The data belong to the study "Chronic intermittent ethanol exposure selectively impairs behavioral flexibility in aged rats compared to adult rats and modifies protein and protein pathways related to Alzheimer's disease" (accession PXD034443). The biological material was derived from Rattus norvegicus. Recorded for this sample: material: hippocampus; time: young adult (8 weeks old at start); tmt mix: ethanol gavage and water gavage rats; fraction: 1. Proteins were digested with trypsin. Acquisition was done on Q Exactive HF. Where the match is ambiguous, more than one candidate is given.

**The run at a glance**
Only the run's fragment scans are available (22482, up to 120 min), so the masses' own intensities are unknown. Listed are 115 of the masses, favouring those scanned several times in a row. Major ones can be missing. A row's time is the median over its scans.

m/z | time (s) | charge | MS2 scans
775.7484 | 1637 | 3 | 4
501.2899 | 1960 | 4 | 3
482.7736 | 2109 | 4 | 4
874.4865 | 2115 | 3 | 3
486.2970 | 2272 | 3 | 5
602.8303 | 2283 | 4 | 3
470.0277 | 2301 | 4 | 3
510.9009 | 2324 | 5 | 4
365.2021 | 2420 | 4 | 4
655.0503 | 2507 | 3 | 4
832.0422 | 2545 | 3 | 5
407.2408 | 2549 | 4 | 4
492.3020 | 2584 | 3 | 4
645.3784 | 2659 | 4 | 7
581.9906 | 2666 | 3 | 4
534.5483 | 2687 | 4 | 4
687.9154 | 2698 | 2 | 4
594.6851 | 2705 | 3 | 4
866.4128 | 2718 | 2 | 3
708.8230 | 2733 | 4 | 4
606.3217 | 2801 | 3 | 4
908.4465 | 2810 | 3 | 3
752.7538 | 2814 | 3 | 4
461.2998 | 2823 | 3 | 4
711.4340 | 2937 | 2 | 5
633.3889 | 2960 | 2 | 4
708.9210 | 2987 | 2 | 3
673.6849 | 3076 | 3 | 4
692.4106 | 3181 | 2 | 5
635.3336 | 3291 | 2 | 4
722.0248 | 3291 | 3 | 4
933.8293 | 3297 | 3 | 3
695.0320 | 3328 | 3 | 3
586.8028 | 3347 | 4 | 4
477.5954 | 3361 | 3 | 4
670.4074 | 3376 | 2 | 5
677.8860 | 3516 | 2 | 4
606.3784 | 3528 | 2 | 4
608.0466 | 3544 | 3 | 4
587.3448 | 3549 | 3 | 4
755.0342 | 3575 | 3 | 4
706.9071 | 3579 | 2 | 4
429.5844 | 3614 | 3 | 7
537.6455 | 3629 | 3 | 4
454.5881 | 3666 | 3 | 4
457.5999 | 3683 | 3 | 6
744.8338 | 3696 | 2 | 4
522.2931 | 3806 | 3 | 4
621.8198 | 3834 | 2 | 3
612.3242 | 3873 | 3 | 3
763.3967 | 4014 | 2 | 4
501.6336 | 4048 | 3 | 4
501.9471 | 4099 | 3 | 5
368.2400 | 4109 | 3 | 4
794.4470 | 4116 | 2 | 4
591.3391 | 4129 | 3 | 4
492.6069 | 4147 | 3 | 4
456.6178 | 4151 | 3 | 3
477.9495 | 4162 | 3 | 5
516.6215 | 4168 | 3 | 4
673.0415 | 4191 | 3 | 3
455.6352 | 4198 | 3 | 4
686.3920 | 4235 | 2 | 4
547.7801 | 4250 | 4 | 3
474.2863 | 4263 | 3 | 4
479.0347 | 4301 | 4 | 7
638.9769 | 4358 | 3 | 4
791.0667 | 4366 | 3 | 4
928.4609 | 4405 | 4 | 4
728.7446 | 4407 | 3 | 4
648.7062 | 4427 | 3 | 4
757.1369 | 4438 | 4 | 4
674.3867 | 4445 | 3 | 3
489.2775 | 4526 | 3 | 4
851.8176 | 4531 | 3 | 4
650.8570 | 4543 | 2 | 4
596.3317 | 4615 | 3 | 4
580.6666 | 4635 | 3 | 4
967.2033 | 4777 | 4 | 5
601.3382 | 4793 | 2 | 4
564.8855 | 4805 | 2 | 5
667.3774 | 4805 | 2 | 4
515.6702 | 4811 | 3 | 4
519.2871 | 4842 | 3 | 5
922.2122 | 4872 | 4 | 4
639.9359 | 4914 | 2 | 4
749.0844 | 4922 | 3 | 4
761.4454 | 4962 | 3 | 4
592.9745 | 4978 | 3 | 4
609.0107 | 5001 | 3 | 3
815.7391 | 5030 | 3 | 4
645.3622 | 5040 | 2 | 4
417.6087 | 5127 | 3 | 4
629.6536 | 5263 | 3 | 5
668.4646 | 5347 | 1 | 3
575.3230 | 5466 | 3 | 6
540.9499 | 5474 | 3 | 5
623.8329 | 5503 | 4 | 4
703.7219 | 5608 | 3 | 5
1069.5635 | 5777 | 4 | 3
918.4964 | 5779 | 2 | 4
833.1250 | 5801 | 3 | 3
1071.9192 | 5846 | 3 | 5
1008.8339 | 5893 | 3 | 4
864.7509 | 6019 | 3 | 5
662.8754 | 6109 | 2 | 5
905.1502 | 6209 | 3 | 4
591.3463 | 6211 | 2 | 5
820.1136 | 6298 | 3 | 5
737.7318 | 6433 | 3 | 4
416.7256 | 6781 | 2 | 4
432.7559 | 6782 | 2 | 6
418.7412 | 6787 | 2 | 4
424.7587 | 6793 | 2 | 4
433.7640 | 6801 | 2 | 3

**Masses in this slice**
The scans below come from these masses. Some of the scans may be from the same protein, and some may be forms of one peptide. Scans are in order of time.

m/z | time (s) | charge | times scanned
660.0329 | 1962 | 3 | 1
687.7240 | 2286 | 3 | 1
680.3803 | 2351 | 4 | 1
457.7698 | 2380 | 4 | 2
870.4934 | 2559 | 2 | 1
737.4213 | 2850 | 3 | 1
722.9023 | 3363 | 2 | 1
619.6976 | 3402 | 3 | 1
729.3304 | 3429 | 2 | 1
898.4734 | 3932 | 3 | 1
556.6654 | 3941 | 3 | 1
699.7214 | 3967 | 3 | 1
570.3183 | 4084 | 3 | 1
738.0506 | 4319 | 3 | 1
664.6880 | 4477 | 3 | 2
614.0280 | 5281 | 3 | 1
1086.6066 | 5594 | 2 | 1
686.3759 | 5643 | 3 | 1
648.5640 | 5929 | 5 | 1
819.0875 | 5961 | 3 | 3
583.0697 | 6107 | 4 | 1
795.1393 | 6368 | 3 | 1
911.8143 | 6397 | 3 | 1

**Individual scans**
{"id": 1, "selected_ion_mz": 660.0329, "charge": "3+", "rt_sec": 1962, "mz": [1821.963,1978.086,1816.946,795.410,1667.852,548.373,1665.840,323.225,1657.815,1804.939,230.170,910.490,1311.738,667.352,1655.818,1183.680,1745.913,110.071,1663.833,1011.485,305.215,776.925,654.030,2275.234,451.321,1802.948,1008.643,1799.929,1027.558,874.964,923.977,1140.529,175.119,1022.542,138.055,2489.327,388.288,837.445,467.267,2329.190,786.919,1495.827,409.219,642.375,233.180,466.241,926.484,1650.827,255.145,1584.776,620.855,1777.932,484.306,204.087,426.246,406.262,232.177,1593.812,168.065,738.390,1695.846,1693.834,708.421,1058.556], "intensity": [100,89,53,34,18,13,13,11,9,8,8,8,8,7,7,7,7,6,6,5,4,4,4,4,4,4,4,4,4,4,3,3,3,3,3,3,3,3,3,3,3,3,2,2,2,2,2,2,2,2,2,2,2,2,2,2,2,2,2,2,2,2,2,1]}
Sequence: (tmtpro)-TK(tmtpro)ETDGAPSGPGPR
Match confidence: almost certain
Identified fragments:
175.119,y1
255.145,y2-NH3
305.215,tag ion
406.262,b1
409.219,y4-NH3
426.246,y4
466.241,y5-NH3
484.306,b3++
620.855,b6++
654.030,parent-H2O+++
667.352,y7
738.390,y8
776.925,b10++
786.919,y13++
795.410,y9
1011.485,y11
1140.529,y12
1183.680,b5
1311.738,b7
1495.827,b9
1978.086,parent

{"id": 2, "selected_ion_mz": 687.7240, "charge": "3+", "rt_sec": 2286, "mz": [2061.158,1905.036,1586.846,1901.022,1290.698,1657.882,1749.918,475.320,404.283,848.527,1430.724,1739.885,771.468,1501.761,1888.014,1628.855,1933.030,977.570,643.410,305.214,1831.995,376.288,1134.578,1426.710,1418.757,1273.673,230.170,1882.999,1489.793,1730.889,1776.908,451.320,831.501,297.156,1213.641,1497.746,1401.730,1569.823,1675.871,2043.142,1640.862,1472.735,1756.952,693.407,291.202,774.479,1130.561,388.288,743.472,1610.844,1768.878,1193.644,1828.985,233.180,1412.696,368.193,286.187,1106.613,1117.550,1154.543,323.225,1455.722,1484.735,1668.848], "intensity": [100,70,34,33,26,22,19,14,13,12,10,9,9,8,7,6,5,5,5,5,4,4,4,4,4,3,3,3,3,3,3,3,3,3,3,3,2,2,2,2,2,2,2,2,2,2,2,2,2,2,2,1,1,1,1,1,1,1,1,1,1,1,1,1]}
Sequence: (tmtpro)-VAPAQPSEEGPSRK(tmtpro)
Match confidence: almost certain
Identified fragments:
297.156,int PAQ
305.214,tag ion
368.193,int APAQ
376.288,a1
404.283,b1
451.320,y1
475.320,b2
643.410,b4
743.472,a5
771.468,b5
774.479,y4-NH3
831.501,y5-NH3
848.527,y5
977.570,y6
1106.613,y7
1193.644,y8
1213.641,b9
1273.673,y9-NH3
1290.698,y9
1401.730,y10-NH3
1418.757,y10
1489.793,y11
1569.823,y12-NH3
1586.846,y12
1610.844,b13
1640.862,y13-NH3
1657.882,y13
2061.158,parent

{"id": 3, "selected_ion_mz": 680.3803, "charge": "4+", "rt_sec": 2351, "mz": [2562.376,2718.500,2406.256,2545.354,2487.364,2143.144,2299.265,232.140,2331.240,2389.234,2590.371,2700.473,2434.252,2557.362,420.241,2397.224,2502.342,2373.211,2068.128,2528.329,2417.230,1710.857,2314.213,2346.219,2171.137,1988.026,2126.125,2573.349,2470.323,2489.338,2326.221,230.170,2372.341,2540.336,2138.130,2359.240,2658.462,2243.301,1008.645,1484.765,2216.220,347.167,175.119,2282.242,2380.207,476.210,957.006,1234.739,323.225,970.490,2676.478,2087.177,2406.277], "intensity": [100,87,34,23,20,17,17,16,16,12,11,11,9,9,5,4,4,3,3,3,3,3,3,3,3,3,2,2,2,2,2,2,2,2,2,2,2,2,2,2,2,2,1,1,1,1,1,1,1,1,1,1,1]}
Sequence: (tmtpro)-DK(tmtpro)RPEGYNLK(tmtpro)EEDGR
Match confidence: almost certain
Identified fragments:
175.119,y1
232.140,y2
347.167,y3
420.241,b1
476.210,y4
1008.645,b3
1234.739,b5
1484.765,y10
1710.857,y12
2243.301,b11
2282.242,y14-NH3
2299.265,y14
2372.341,b12
2470.323,b13-NH3
2487.364,b13
2718.500,parent

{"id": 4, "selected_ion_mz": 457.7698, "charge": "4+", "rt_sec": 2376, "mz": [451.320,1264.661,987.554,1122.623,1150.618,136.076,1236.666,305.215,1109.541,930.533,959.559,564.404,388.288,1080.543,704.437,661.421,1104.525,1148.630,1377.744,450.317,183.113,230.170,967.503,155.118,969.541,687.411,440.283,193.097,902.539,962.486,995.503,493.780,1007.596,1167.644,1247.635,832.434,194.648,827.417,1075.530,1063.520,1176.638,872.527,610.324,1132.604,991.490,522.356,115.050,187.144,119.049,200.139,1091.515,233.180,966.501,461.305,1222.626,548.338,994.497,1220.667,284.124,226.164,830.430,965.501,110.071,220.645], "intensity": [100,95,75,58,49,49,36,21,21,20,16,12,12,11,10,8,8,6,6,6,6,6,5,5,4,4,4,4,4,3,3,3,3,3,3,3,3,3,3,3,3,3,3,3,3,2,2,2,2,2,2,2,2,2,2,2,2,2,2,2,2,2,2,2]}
Sequence: DK(tmtpro)RPEGYNLK(tmtpro)
Match confidence: almost certain
Identified fragments:
136.076,imm Y
226.164,y1++
284.124,int PEG
305.215,tag ion
451.320,y1
548.338,b2
564.404,y2
661.421,y3-NH3
687.411,b3-NH3
704.437,b3
902.539,a5
930.533,b5
959.559,a6
969.541,b6-H2O
987.554,b6
1122.623,a7
1132.604,b7-H2O
1150.618,b7
1236.666,a8
1247.635,b8-NH3
1264.661,b8
1377.744,b9

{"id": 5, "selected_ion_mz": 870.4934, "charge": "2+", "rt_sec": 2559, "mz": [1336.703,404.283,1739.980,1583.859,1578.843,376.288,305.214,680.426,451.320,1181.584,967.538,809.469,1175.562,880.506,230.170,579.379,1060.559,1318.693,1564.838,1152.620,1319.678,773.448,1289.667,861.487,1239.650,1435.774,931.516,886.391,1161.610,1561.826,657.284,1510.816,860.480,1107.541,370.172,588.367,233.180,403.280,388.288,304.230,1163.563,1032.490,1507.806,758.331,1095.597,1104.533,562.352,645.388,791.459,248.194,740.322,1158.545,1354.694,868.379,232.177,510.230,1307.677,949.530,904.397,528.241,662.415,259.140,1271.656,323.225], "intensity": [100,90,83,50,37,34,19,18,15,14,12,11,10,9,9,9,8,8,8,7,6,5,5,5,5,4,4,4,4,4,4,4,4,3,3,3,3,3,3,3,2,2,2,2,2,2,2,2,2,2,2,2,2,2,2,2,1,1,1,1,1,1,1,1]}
Sequence: (tmtpro)-VPSGQSAETQK(tmtpro)
Match confidence: almost certain
Identified fragments:
305.214,tag ion
370.172,int PSGQ
376.288,a1
404.283,b1
451.320,y1
528.241,int PSGQSA
562.352,y2-NH3
579.379,y2
588.367,b3
645.388,b4
662.415,y3-H2O
680.426,y3
773.448,b5
791.459,y4-H2O
809.469,y4
860.480,b6
861.487,parent-H2O++
880.506,y5
931.516,b7
949.530,y6-H2O
967.538,y6
1060.559,b8
1095.597,y7
1152.620,y8
1161.610,b9
1239.650,y9
1271.656,b10-H2O
1289.667,b10
1318.693,y10-H2O
1319.678,y10-NH3
1336.703,y10
1739.980,parent

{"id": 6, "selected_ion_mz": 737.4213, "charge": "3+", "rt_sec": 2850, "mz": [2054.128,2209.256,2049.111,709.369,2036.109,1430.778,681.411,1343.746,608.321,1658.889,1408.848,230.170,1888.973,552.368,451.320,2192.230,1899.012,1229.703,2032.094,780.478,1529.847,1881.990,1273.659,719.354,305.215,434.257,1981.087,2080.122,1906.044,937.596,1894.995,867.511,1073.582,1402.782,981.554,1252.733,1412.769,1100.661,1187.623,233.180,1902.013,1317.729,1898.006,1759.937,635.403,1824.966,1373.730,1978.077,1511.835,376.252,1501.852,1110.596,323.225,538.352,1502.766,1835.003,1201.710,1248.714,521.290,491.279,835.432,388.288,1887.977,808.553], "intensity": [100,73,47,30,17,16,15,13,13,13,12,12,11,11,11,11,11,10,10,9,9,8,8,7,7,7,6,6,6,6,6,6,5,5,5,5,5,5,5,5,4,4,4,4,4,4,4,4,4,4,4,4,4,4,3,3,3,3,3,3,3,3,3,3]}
Sequence: (tmtpro)-AK(tmtpro)EYENSVETK(tmtpro)
Match confidence: almost certain
Identified fragments:
305.215,tag ion
376.252,b1
434.257,y5++
451.320,y1
491.279,y6++
552.368,y2
681.411,y3
780.478,y4
808.553,b2
867.511,y5
937.596,b3
981.554,y6
1100.661,b4
1110.596,y7
1201.710,a5
1229.703,b5
1273.659,y8
1343.746,b6
1402.782,a7
1412.769,b7-H2O
1430.778,b7
1501.852,a8
1511.835,b8-H2O
1529.847,b8
1658.889,b9
1759.937,b10
1835.003,y10

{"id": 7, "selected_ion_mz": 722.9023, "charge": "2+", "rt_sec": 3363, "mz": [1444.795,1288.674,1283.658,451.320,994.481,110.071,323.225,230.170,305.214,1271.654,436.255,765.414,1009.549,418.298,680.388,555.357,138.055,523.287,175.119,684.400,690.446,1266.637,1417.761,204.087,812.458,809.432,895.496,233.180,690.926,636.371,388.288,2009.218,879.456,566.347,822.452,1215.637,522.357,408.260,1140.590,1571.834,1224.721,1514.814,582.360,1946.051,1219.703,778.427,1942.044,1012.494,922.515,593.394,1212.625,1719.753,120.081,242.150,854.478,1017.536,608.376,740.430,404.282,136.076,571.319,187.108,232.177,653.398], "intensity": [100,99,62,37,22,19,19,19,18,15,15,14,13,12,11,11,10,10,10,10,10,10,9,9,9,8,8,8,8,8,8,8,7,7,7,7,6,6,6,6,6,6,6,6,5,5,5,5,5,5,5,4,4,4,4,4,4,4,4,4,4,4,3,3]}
Sequence: (tmtpro)-MSLENDK(tmtpro)
Match confidence: almost certain
Identified fragments:
305.214,tag ion
408.260,a1
436.255,b1
451.320,y1
523.287,b2
566.347,y2
608.376,a3
636.371,b3
680.388,y3
765.414,b4
809.432,y4
879.456,b5
922.515,y5
994.481,b6
1009.549,y6
1444.795,parent

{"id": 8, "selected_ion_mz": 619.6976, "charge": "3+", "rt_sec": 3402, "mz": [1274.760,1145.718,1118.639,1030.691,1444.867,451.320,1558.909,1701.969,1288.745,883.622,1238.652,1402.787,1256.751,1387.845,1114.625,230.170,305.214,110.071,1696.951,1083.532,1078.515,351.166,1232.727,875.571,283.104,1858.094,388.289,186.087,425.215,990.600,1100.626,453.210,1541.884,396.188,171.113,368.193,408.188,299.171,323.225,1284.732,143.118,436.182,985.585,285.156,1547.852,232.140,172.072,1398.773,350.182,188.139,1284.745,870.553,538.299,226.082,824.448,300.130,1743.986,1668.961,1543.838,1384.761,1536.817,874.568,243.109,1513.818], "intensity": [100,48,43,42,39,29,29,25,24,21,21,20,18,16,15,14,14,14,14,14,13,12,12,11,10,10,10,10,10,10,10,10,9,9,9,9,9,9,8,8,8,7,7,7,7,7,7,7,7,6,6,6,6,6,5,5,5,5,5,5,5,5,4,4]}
Sequence: LGQNGIEDFK(tmtpro)K(tmtpro)
Match confidence: almost certain
Identified fragments:
143.118,a2
171.113,b2
172.072,int NG
186.087,int GQ
243.109,int QN
285.156,int NGI
299.171,b3
300.130,int GQN
305.214,tag ion
396.188,b4-NH3
451.320,y1
453.210,b5-NH3
824.448,int EDFK(tmtpro)
883.622,y2
1030.691,y3
1145.718,y4
1256.751,y5-H2O
1274.760,y5
1387.845,y6
1444.867,y7
1541.884,y8-NH3
1558.909,y8
1668.961,y9-H2O
1743.986,y10

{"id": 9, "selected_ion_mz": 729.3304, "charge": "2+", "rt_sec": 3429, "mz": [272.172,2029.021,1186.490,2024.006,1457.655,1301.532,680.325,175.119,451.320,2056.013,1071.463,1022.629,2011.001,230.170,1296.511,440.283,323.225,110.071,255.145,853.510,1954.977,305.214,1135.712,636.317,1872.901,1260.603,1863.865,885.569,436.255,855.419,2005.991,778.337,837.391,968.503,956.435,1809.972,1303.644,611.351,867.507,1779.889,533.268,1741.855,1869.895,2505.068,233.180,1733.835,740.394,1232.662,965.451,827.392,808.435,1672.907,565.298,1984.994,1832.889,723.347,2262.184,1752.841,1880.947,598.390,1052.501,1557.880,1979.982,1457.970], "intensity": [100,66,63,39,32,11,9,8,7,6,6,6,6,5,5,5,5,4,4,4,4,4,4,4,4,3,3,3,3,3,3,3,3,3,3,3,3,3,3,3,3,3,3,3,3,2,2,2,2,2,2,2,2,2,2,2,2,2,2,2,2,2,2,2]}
Sequence: (tmtpro)-MEDFEDDPR
Match confidence: almost certain
Identified fragments:
175.119,y1
255.145,y2-NH3
272.172,y2
305.214,tag ion
436.255,b1
565.298,b2
680.325,b3
778.337,y6
827.392,b4
956.435,b5
1071.463,b6
1186.490,b7
1457.655,parent

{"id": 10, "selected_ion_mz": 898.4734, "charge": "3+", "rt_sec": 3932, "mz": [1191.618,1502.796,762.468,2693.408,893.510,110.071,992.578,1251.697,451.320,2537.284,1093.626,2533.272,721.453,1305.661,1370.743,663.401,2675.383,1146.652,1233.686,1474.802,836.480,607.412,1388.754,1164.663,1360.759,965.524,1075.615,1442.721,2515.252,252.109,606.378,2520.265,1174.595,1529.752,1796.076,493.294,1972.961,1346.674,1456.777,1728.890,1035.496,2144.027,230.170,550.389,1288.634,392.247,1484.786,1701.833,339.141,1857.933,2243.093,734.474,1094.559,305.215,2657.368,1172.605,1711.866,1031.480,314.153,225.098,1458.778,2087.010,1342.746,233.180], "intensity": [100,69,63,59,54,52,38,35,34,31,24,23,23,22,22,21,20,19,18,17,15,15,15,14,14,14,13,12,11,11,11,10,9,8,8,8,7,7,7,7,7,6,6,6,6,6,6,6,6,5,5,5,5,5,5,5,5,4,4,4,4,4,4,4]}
Sequence: (tmtpro)-STIGVMVTASHNPEEDNGVK(tmtpro)
Match confidence: almost certain
Identified fragments:
110.071,imm H
225.098,int SH
252.109,int HN
305.215,tag ion
339.141,int SHN
392.247,b1
451.320,y1
493.294,b2
550.389,y2
606.378,b3
607.412,y3
663.401,b4
721.453,y4
734.474,a5
762.468,b5
836.480,y5
893.510,b6
965.524,y6
992.578,b7
1035.496,b17-NH3++
1075.615,b8-H2O
1093.626,b8
1094.559,y7
1146.652,b9-H2O
1164.663,b9
1174.595,y8-NH3
1191.618,y8
1233.686,b10-H2O
1251.697,b10
1288.634,y9-NH3
1305.661,y9
1360.759,a11
1370.743,b11-H2O
1388.754,b11
1442.721,y10
1474.802,a12
1484.786,b12-H2O
1502.796,b12
1529.752,y11
1701.833,y13
1711.866,b14-NH3
1728.890,b14
1857.933,b15
1972.961,b16
2087.010,b17
2144.027,b18
2243.093,b19
2693.408,parent

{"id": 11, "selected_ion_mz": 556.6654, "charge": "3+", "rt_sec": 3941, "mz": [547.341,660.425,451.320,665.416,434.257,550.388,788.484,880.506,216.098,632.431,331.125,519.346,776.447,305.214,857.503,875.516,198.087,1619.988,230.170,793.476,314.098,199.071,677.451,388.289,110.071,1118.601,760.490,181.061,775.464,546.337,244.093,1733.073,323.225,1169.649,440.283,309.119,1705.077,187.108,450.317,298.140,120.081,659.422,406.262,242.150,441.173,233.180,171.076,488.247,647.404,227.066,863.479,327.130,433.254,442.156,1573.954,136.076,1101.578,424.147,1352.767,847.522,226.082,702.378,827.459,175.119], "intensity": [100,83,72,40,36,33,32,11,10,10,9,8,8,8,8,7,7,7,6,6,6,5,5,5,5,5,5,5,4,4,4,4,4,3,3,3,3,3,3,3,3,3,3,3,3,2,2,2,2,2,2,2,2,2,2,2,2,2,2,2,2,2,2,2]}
Sequence: (tmtpro)-ELLQSQDVK(tmtpro)
Match confidence: almost certain
Identified fragments:
198.087,int QS-H2O
216.098,int QS
242.150,int LQ
244.093,int QD
305.214,tag ion
331.125,int SQD
406.262,a1
434.257,b1
451.320,y1
519.346,a2
547.341,b2
550.388,y2
632.431,a3
647.404,y3-H2O
660.425,b3
665.416,y3
760.490,a4
775.464,y4-H2O
776.447,y4-NH3
788.484,b4
793.476,y4
847.522,a5
857.503,b5-H2O
863.479,y5-NH3
875.516,b5
880.506,y5
1101.578,b7-NH3
1118.601,b7

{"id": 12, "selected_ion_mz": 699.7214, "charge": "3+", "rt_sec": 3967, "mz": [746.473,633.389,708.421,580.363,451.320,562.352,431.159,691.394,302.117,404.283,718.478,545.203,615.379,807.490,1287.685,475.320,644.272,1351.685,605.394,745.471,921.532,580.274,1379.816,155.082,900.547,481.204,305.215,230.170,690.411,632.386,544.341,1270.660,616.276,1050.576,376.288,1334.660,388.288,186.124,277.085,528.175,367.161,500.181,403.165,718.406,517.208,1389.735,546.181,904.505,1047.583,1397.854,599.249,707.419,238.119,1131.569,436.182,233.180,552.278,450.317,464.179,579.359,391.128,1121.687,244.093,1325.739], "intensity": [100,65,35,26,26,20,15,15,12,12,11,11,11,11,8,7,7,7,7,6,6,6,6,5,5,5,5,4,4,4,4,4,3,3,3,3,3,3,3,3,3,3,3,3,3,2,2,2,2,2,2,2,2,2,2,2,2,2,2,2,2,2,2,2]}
Sequence: (tmtpro)-VASALPGM(ox)ENVQEK(tmtpro)
Match confidence: almost certain
Identified fragments:
155.082,int PG
244.093,int EN
277.085,int M(ox)E
302.117,int PGM(ox)
305.215,tag ion
376.288,a1
391.128,int M(ox)EN
404.283,b1
431.159,int PGM(ox)E
451.320,y1
475.320,b2
544.341,b3-H2O
545.203,int PGM(ox)EN
562.352,b3
580.363,y2
605.394,a4
615.379,b4-H2O
633.389,b4
644.272,int PGM(ox)ENV
690.411,y3-H2O
691.394,y3-NH3
708.421,y3
718.478,a5
746.473,b5
807.490,y4
900.547,b7
904.505,y5-NH3
921.532,y5
1047.583,b8
1050.576,y6
1287.685,y9-CH4SO
1325.739,b11-CH4SO
1334.660,y9-NH3
1351.685,y9
1389.735,b11

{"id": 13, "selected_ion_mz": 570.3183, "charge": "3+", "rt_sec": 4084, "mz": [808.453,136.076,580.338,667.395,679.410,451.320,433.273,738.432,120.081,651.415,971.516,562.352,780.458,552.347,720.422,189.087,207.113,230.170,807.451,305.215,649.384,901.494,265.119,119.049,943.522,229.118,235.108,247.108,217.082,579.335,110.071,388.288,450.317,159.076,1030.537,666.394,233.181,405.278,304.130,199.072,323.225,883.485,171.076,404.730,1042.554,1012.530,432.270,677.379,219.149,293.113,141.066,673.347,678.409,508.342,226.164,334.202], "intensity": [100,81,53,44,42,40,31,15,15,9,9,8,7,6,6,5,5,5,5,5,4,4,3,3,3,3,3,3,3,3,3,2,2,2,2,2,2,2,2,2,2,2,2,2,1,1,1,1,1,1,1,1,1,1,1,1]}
Sequence: (tmtpro)-QFVEYASEK(tmtpro)
Match confidence: almost certain
Identified fragments:
120.081,imm F
136.076,imm Y
141.066,int AS-H2O
159.076,int AS
189.087,int SE-CO
199.072,int SE-H2O
207.113,int YA-CO
217.082,int SE
226.164,y1++
229.118,int VE
235.108,int YA
265.119,int EY-CO
293.113,int EY
305.215,tag ion
334.202,y3++
405.278,a1
433.273,b1
451.320,y1
552.347,a2
562.352,y2-H2O
580.338,b2
649.384,y3-H2O
651.415,a3
667.395,y3
679.410,b3
720.422,y4-H2O
738.432,y4
780.458,a4
808.453,b4
883.485,y5-H2O
901.494,y5
943.522,a5
971.516,b5
1012.530,y6-H2O
1030.537,y6
1042.554,b6

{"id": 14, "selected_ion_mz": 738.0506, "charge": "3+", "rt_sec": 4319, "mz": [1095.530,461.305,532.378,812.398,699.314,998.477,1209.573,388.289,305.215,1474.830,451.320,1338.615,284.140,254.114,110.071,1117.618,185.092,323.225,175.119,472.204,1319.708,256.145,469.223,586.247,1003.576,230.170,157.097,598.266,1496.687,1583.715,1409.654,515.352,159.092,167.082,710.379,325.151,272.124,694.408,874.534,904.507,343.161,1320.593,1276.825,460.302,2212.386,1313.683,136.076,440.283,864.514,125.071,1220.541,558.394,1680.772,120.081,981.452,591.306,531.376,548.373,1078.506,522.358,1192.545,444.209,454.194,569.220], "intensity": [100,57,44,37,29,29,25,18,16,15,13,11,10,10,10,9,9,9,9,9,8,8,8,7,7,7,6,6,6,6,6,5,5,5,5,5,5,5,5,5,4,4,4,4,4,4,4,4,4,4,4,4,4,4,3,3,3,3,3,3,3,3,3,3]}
Sequence: VK(tmtpro)PSSAENPWLTEYMR
Match confidence: almost certain
Identified fragments:
136.076,imm Y
157.097,int PS-CO
159.092,imm W
167.082,int PS-H2O
175.119,y1
185.092,int PS
254.114,int PSS-H2O
256.145,int PW-CO
272.124,int PSS
284.140,int PW
305.215,tag ion
343.161,int PSSA
469.223,y3
472.204,int PSSAE
515.352,b2-NH3
532.378,b2
586.247,int PSSAEN
598.266,y4
699.314,y5
812.398,y6
874.534,b6
981.452,y7-NH3
998.477,y7
1003.576,b7
1078.506,y8-NH3
1095.530,y8
1117.618,b8
1192.545,y9-NH3
1209.573,y9
1338.615,y10
1409.654,y11
1496.687,y12
1583.715,y13
1680.772,y14

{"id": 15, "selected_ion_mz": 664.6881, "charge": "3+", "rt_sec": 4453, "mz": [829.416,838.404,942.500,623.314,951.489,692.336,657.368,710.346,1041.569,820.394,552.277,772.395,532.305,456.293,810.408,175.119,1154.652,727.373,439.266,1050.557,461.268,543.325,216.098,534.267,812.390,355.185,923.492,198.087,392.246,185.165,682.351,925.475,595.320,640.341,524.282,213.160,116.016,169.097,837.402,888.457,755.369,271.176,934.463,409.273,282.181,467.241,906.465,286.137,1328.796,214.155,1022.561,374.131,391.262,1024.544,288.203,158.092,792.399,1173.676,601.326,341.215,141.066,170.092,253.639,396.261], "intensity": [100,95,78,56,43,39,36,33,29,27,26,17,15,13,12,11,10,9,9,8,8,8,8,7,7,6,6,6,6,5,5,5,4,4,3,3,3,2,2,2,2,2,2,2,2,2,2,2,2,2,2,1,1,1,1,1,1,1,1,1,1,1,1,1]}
Sequence: (tmtpro)-SC(cam)ASQLVLGDNSPALR
Match confidence: almost certain
Identified fragments:
158.092,y1-NH3
169.097,int PA
175.119,y1
185.165,int LV-CO
198.087,int SQ-H2O
213.160,int LV
216.098,int SQ
271.176,y2-NH3
282.181,int PAL
288.203,y2
374.131,int GDNS
392.246,b1
439.266,y4-NH3
456.293,y4
524.282,a2
534.267,b2-H2O
543.325,y5
552.277,b2
595.320,a3
623.314,b3
640.341,y6-NH3
657.368,y6
682.351,a4
692.336,b4-H2O
710.346,b4
755.369,y7-NH3
772.395,y7
792.399,y15-NH3++
810.408,a5
812.390,y8-NH3
820.394,b5-H2O
829.416,y8
838.404,b5
923.492,a6
925.475,y9-NH3
934.463,b6-NH3
942.500,y9
951.489,b6
1022.561,a7
1024.544,y10-NH3
1041.569,y10
1050.557,b7
1154.652,y11

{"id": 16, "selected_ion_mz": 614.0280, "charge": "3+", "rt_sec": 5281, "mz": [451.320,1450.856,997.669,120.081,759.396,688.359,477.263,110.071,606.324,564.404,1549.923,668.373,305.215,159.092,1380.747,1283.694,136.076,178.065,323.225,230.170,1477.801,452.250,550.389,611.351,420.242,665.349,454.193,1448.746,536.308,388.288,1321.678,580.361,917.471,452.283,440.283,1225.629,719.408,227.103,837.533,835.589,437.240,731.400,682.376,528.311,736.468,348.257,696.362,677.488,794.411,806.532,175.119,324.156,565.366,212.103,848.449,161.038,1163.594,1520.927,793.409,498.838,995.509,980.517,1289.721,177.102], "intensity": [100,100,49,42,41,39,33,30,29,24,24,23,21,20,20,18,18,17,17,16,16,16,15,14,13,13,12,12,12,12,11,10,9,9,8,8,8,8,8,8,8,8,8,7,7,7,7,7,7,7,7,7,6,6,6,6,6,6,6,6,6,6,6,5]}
Sequence: (tmtpro)-M(ox)PGLESVEILK(tmtpro)
Match confidence: almost certain
Identified fragments:
305.215,tag ion
451.320,y1
452.250,b1
564.404,y2
606.324,b3
677.488,y3
719.408,b4
806.532,y4
848.449,b5
917.471,b6-H2O
1163.594,b8

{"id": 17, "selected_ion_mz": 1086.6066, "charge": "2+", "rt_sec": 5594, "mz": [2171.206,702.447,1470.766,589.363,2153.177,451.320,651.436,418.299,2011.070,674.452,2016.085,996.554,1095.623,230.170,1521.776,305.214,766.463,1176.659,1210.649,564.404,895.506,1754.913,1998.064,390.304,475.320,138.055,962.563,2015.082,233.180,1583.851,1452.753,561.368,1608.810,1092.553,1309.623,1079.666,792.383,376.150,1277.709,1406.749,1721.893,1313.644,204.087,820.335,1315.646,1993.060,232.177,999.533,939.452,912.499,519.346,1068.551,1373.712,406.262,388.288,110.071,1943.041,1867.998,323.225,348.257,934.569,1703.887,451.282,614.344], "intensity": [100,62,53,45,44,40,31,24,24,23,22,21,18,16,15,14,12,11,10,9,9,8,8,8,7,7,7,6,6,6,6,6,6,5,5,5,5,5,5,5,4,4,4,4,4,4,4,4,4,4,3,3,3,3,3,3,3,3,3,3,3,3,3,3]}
Sequence: (tmtpro)-LGNLPYDVTEDSIK(tmtpro)
Match confidence: almost certain
Identified fragments:
305.214,tag ion
376.150,int PYD
390.304,a1
418.299,b1
451.320,y1
475.320,b2
561.368,a3
564.404,y2
589.363,b3
651.436,y3
674.452,a4
702.447,b4
766.463,y4
895.506,y5
934.569,a6
962.563,b6
996.554,y6
1095.623,y7
1176.659,b8
1210.649,y8
1277.709,b9
1373.712,y9
1406.749,b10
1452.753,y10-H2O
1470.766,y10
1521.776,b11
1583.851,y11
1608.810,b12
1703.887,b13-H2O
1721.893,b13
1754.913,y13

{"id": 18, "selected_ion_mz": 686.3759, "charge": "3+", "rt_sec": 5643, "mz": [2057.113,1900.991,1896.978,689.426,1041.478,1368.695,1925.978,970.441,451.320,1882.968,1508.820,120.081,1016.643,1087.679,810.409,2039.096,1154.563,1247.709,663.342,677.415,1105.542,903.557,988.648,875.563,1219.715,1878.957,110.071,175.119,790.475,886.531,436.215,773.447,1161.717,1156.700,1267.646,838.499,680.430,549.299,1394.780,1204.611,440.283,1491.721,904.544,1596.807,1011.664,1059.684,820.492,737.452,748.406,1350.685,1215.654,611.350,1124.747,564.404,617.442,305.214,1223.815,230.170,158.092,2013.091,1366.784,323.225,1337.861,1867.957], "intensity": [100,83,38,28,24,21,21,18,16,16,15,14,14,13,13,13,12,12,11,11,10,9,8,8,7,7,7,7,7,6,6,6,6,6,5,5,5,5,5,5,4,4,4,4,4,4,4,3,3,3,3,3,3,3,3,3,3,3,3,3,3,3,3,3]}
Sequence: (tmtpro)-RLDTLLAC(cam)FNLSSSR
Match confidence: almost certain
Identified fragments:
120.081,imm F
158.092,y1-NH3
175.119,y1
305.214,tag ion
436.215,y4
549.299,y5
663.342,y6
689.426,b3
773.447,b4-NH3
790.475,b4
810.409,y7
875.563,a5
886.531,b5-NH3
903.557,b5
970.441,y8
988.648,a6
1016.643,b6
1041.478,y9
1059.684,a7
1087.679,b7
1154.563,y10
1219.715,a8
1247.709,b8
1267.646,y11
1350.685,y12-H2O
1366.784,a9
1368.695,y12
1394.780,b9
1508.820,b10
1596.807,y14
2057.113,parent
Probable second peptide in the scan: (tmtpro)-FHMVDGNVTGEFTDLVPEK(tmtpro) (4+, m/z 686.61): y1 451.320, y3 677.415, b7 1105.542, b8 1204.611, b11 1491.721

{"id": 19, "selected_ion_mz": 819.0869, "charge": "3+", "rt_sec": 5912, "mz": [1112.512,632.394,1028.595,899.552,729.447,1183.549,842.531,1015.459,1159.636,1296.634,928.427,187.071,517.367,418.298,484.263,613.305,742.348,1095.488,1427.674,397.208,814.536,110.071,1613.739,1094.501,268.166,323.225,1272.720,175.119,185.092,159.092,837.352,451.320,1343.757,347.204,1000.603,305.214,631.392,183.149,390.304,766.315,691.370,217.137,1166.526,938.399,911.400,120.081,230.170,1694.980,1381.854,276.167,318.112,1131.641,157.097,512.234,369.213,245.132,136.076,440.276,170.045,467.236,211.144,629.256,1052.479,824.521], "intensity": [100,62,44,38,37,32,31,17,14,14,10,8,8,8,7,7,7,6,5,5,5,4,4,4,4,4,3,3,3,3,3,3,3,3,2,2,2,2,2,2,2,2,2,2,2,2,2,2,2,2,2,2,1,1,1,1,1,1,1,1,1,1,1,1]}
Sequence: (tmtpro)-LVDPLGEMLAPSWEEHATR
Match confidence: highly likely
Identified fragments:
110.071,imm H
157.097,int PS-CO
159.092,imm W
175.119,y1
183.149,int PL-CO
185.092,int PS
187.071,int GE
211.144,int PL
217.137,int ML-CO
245.132,int ML
268.166,int PLG
276.167,y2
305.214,tag ion
318.112,int GEM
347.204,y3
369.213,int LAPS
390.304,a1
397.208,int PLGE
418.298,b1
467.236,y4-NH3
484.263,y4
517.367,b2
613.305,y5
629.256,int PSWEE
632.394,b3
729.447,b4
742.348,y6
766.315,int PSWEEH
814.536,a5
824.521,b5-H2O
842.531,b5
899.552,b6
911.400,y7-NH3
928.427,y7
1000.603,a7
1015.459,y8
1028.595,b7
1094.501,y9-H2O
1095.488,y9-NH3
1112.512,y9
1131.641,a8
1159.636,b8
1166.526,y10-NH3
1183.549,y10
1272.720,b9
1296.634,y11
1343.757,b10
1427.674,y12
1613.739,y14

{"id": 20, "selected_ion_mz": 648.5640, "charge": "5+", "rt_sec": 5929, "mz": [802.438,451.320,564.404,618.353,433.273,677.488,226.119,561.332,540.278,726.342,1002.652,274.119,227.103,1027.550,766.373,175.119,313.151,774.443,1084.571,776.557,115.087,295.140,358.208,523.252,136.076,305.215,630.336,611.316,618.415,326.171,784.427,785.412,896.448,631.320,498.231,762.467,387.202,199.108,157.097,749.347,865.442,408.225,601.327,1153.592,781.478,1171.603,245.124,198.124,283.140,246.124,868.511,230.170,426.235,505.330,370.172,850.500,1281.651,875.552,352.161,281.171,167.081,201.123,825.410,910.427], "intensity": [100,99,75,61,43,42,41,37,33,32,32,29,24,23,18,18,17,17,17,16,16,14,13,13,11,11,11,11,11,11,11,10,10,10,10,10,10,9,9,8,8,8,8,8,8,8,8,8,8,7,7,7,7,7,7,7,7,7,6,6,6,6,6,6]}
Sequence: (tmtpro)-QQGPSPQGSQLDVAPQSLNPEVLLK(tmtpro)
Match confidence: almost certain
Identified fragments:
198.124,int PQ-CO
199.108,int PE-CO
201.123,int SL
226.119,int PQ
227.103,int PE
283.140,int QGP
295.140,int SPQ-H2O
305.215,tag ion
313.151,int SPQ
326.171,int PEV
370.172,int QGPS
426.235,int PQSL
433.273,b1
451.320,y1
498.231,int PQGSQ
540.278,int PQSLN
561.332,b2
564.404,y2
601.327,b3-NH3
611.316,int PQGSQL
618.353,b3
677.488,y3
762.467,y11-H2O++
774.443,a5
776.557,y4
784.427,b5-H2O
785.412,b5-NH3
802.438,b5
1002.652,y6
1027.550,b7
1084.571,b8
1153.592,b9-H2O
1171.603,b9
1281.651,b10-H2O

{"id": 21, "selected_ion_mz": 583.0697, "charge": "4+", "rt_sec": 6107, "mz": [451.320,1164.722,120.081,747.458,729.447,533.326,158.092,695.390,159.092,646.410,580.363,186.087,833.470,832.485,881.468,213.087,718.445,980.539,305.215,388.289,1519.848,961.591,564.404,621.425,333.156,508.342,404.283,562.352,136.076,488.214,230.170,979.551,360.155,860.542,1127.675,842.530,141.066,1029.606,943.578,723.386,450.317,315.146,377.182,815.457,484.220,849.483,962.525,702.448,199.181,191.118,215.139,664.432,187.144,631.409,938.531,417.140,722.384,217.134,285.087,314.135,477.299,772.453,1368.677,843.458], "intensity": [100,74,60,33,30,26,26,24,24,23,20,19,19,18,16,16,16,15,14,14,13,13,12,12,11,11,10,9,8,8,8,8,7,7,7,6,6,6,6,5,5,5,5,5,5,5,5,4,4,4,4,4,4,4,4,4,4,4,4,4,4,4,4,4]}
Sequence: (tmtpro)-VELTITPDFQWDEK(tmtpro)
Match confidence: almost certain
Identified fragments:
120.081,imm F
159.092,imm W
187.144,int LT-CO
213.087,int PD
215.139,int LT
305.215,tag ion
314.135,int TPD
315.146,int QW
360.155,int PDF
404.283,b1
451.320,y1
488.214,int PDFQ
533.326,b2
562.352,y2-H2O
580.363,y2
646.410,b3
695.390,y3
729.447,b4-H2O
747.458,b4
842.530,b5-H2O
860.542,b5
881.468,y4
943.578,b6-H2O
961.591,b6
1368.677,y8

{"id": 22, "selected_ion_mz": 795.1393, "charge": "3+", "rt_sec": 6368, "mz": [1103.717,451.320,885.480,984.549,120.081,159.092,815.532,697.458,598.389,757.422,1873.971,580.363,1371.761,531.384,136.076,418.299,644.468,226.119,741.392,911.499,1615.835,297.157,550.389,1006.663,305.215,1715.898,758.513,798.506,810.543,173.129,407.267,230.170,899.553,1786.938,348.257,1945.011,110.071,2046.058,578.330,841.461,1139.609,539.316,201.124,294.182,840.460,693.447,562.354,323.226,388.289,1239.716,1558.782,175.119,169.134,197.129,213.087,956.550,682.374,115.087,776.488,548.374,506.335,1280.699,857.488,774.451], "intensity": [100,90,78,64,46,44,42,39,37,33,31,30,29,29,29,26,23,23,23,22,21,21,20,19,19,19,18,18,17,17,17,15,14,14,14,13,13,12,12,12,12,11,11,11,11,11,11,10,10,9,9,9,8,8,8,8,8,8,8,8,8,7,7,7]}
Sequence: (tmtpro)-SFFAQVPQAPPVLVFK(tmtpro)
Match confidence: almost certain
Identified fragments:
120.081,imm F
294.182,int PPV
297.157,int PQA
305.215,tag ion
407.267,int PPVL
451.320,y1
506.335,int PPVLV
539.316,b2
598.389,y2
697.458,y3
757.422,b4
810.543,y4
857.488,a5
885.480,b5
956.550,a6
984.549,b6
1006.663,y6
1103.717,y7
1280.699,b9

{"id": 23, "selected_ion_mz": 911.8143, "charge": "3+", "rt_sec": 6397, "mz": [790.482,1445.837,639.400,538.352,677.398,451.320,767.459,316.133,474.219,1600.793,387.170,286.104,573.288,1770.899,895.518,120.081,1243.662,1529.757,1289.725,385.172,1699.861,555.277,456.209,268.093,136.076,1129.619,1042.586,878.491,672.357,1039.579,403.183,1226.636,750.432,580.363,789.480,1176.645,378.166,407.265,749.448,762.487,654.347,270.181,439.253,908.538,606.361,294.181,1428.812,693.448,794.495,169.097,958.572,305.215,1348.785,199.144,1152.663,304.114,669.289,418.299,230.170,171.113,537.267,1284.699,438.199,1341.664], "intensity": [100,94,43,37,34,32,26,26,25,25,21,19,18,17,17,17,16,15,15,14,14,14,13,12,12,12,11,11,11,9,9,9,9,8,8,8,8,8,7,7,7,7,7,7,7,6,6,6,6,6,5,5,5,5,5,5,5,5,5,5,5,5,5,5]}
Sequence: DSTVAVVVYDITNLNSFQQTSK(tmtpro)
Match confidence: almost certain
Identified fragments:
120.081,imm F
136.076,imm Y
171.113,int VA
199.144,int VV
270.181,int VAV
286.104,b3-H2O
304.114,b3
305.215,tag ion
378.166,int VYD
385.172,b4-H2O
403.183,b4
439.253,y5-H2O++
451.320,y1
456.209,b5-H2O
474.219,b5
538.352,y2
555.277,b6-H2O
573.288,b6
639.400,y3
654.347,b7-H2O
672.357,b7
749.448,y4-H2O
750.432,y4-NH3
767.459,y4
878.491,y5-NH3
895.518,y5
1042.586,y6
1129.619,y7
1226.636,y8-NH3
1243.662,y8

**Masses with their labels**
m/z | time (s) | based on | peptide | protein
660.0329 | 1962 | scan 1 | (tmtpro)-TK(tmtpro)ETDGAPSGPGPR | Ccsap
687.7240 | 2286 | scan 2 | (tmtpro)-VAPAQPSEEGPSRK(tmtpro) | Eif4b
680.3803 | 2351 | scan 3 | (tmtpro)-DK(tmtpro)RPEGYNLK(tmtpro)EEDGR | Ppp2r2a
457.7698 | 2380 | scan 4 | DK(tmtpro)RPEGYNLK(tmtpro) | Ppp2r2a (or a close relative)
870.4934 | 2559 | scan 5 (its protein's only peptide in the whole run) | (tmtpro)-VPSGQSAETQK(tmtpro) | Naa50 (rests on one peptide)
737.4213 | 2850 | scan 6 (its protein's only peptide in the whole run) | (tmtpro)-AK(tmtpro)EYENSVETK(tmtpro) | Scaper (rests on one peptide)
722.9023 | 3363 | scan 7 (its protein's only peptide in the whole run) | (tmtpro)-MSLENDK(tmtpro) | Dhx29 (rests on one peptide)
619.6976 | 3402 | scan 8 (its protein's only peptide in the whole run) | LGQNGIEDFK(tmtpro)K(tmtpro) | Cdc42bpa (or a close relative) (rests on one peptide)
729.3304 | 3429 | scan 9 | (tmtpro)-MEDFEDDPR | Wdr13
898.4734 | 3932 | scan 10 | (tmtpro)-STIGVMVTASHNPEEDNGVK(tmtpro) | Pgm3
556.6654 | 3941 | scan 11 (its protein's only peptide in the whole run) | (tmtpro)-ELLQSQDVK(tmtpro) | Ctif (rests on one peptide)
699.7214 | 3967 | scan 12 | (tmtpro)-VASALPGM(ox)ENVQEK(tmtpro) | Rab6b
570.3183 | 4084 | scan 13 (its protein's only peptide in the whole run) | (tmtpro)-QFVEYASEK(tmtpro) | Mfn2 (rests on one peptide)
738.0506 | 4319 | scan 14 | VK(tmtpro)PSSAENPWLTEYMR | Ccsap
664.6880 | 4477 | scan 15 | (tmtpro)-SC(cam)ASQLVLGDNSPALR | Got1
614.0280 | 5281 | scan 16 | (tmtpro)-M(ox)PGLESVEILK(tmtpro) | Pdpr
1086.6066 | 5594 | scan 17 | (tmtpro)-LGNLPYDVTEDSIK(tmtpro) | Eif4b
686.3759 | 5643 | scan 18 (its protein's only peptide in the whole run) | (tmtpro)-RLDTLLAC(cam)FNLSSSR | Fam120b (rests on one peptide)
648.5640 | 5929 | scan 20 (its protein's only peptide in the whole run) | (tmtpro)-QQGPSPQGSQLDVAPQSLNPEVLLK(tmtpro) | Bcl2l13 (rests on one peptide)
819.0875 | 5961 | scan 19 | (tmtpro)-LVDPLGEMLAPSWEEHATR | Pgm3
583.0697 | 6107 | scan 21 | (tmtpro)-VELTITPDFQWDEK(tmtpro) | Snrnp200
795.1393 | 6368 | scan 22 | (tmtpro)-SFFAQVPQAPPVLVFK(tmtpro) | Got1
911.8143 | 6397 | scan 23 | DSTVAVVVYDITNLNSFQQTSK(tmtpro) | Rab6b

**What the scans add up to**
- Scans 1 and 14: 2 peptides of Similar to 1700054N08Rik protein (Predicted) (Ccsap, A6KIZ1). These scans cover residues 121-134 and 231-246 of its 252 residues.
- Scans 2 and 17: 2 peptides of Eukaryotic translation initiation factor 4B (Eif4b, Q5RKG9). These scans cover residues 100-113 and 512-525 of its 611 residues.
- Scans 3 and 4: 2 peptides of Serine/threonine-protein phosphatase 2A 55 kDa regulatory subunit B alpha isoform (Ppp2r2a, P36876). These scans cover residues 128-142 of its 447 residues. 1 of the peptides could also come from a close relative.
- Scans 10 and 19: 2 peptides of Phosphoacetylglucosamine mutase (Pgm3, A6I1U8). These scans cover residues 55-93 of its 552 residues.
- Scans 12 and 23: 2 peptides of Ras-related protein Rab-6B (Rab6b, A0A0G2JT78). These scans cover residues 85-106 and 170-183 of its 208 residues.
- Scans 15 and 22: 2 peptides of Aspartate aminotransferase, cytoplasmic (Got1, P13221). These scans cover residues 5-20 and 82-97 of its 413 residues.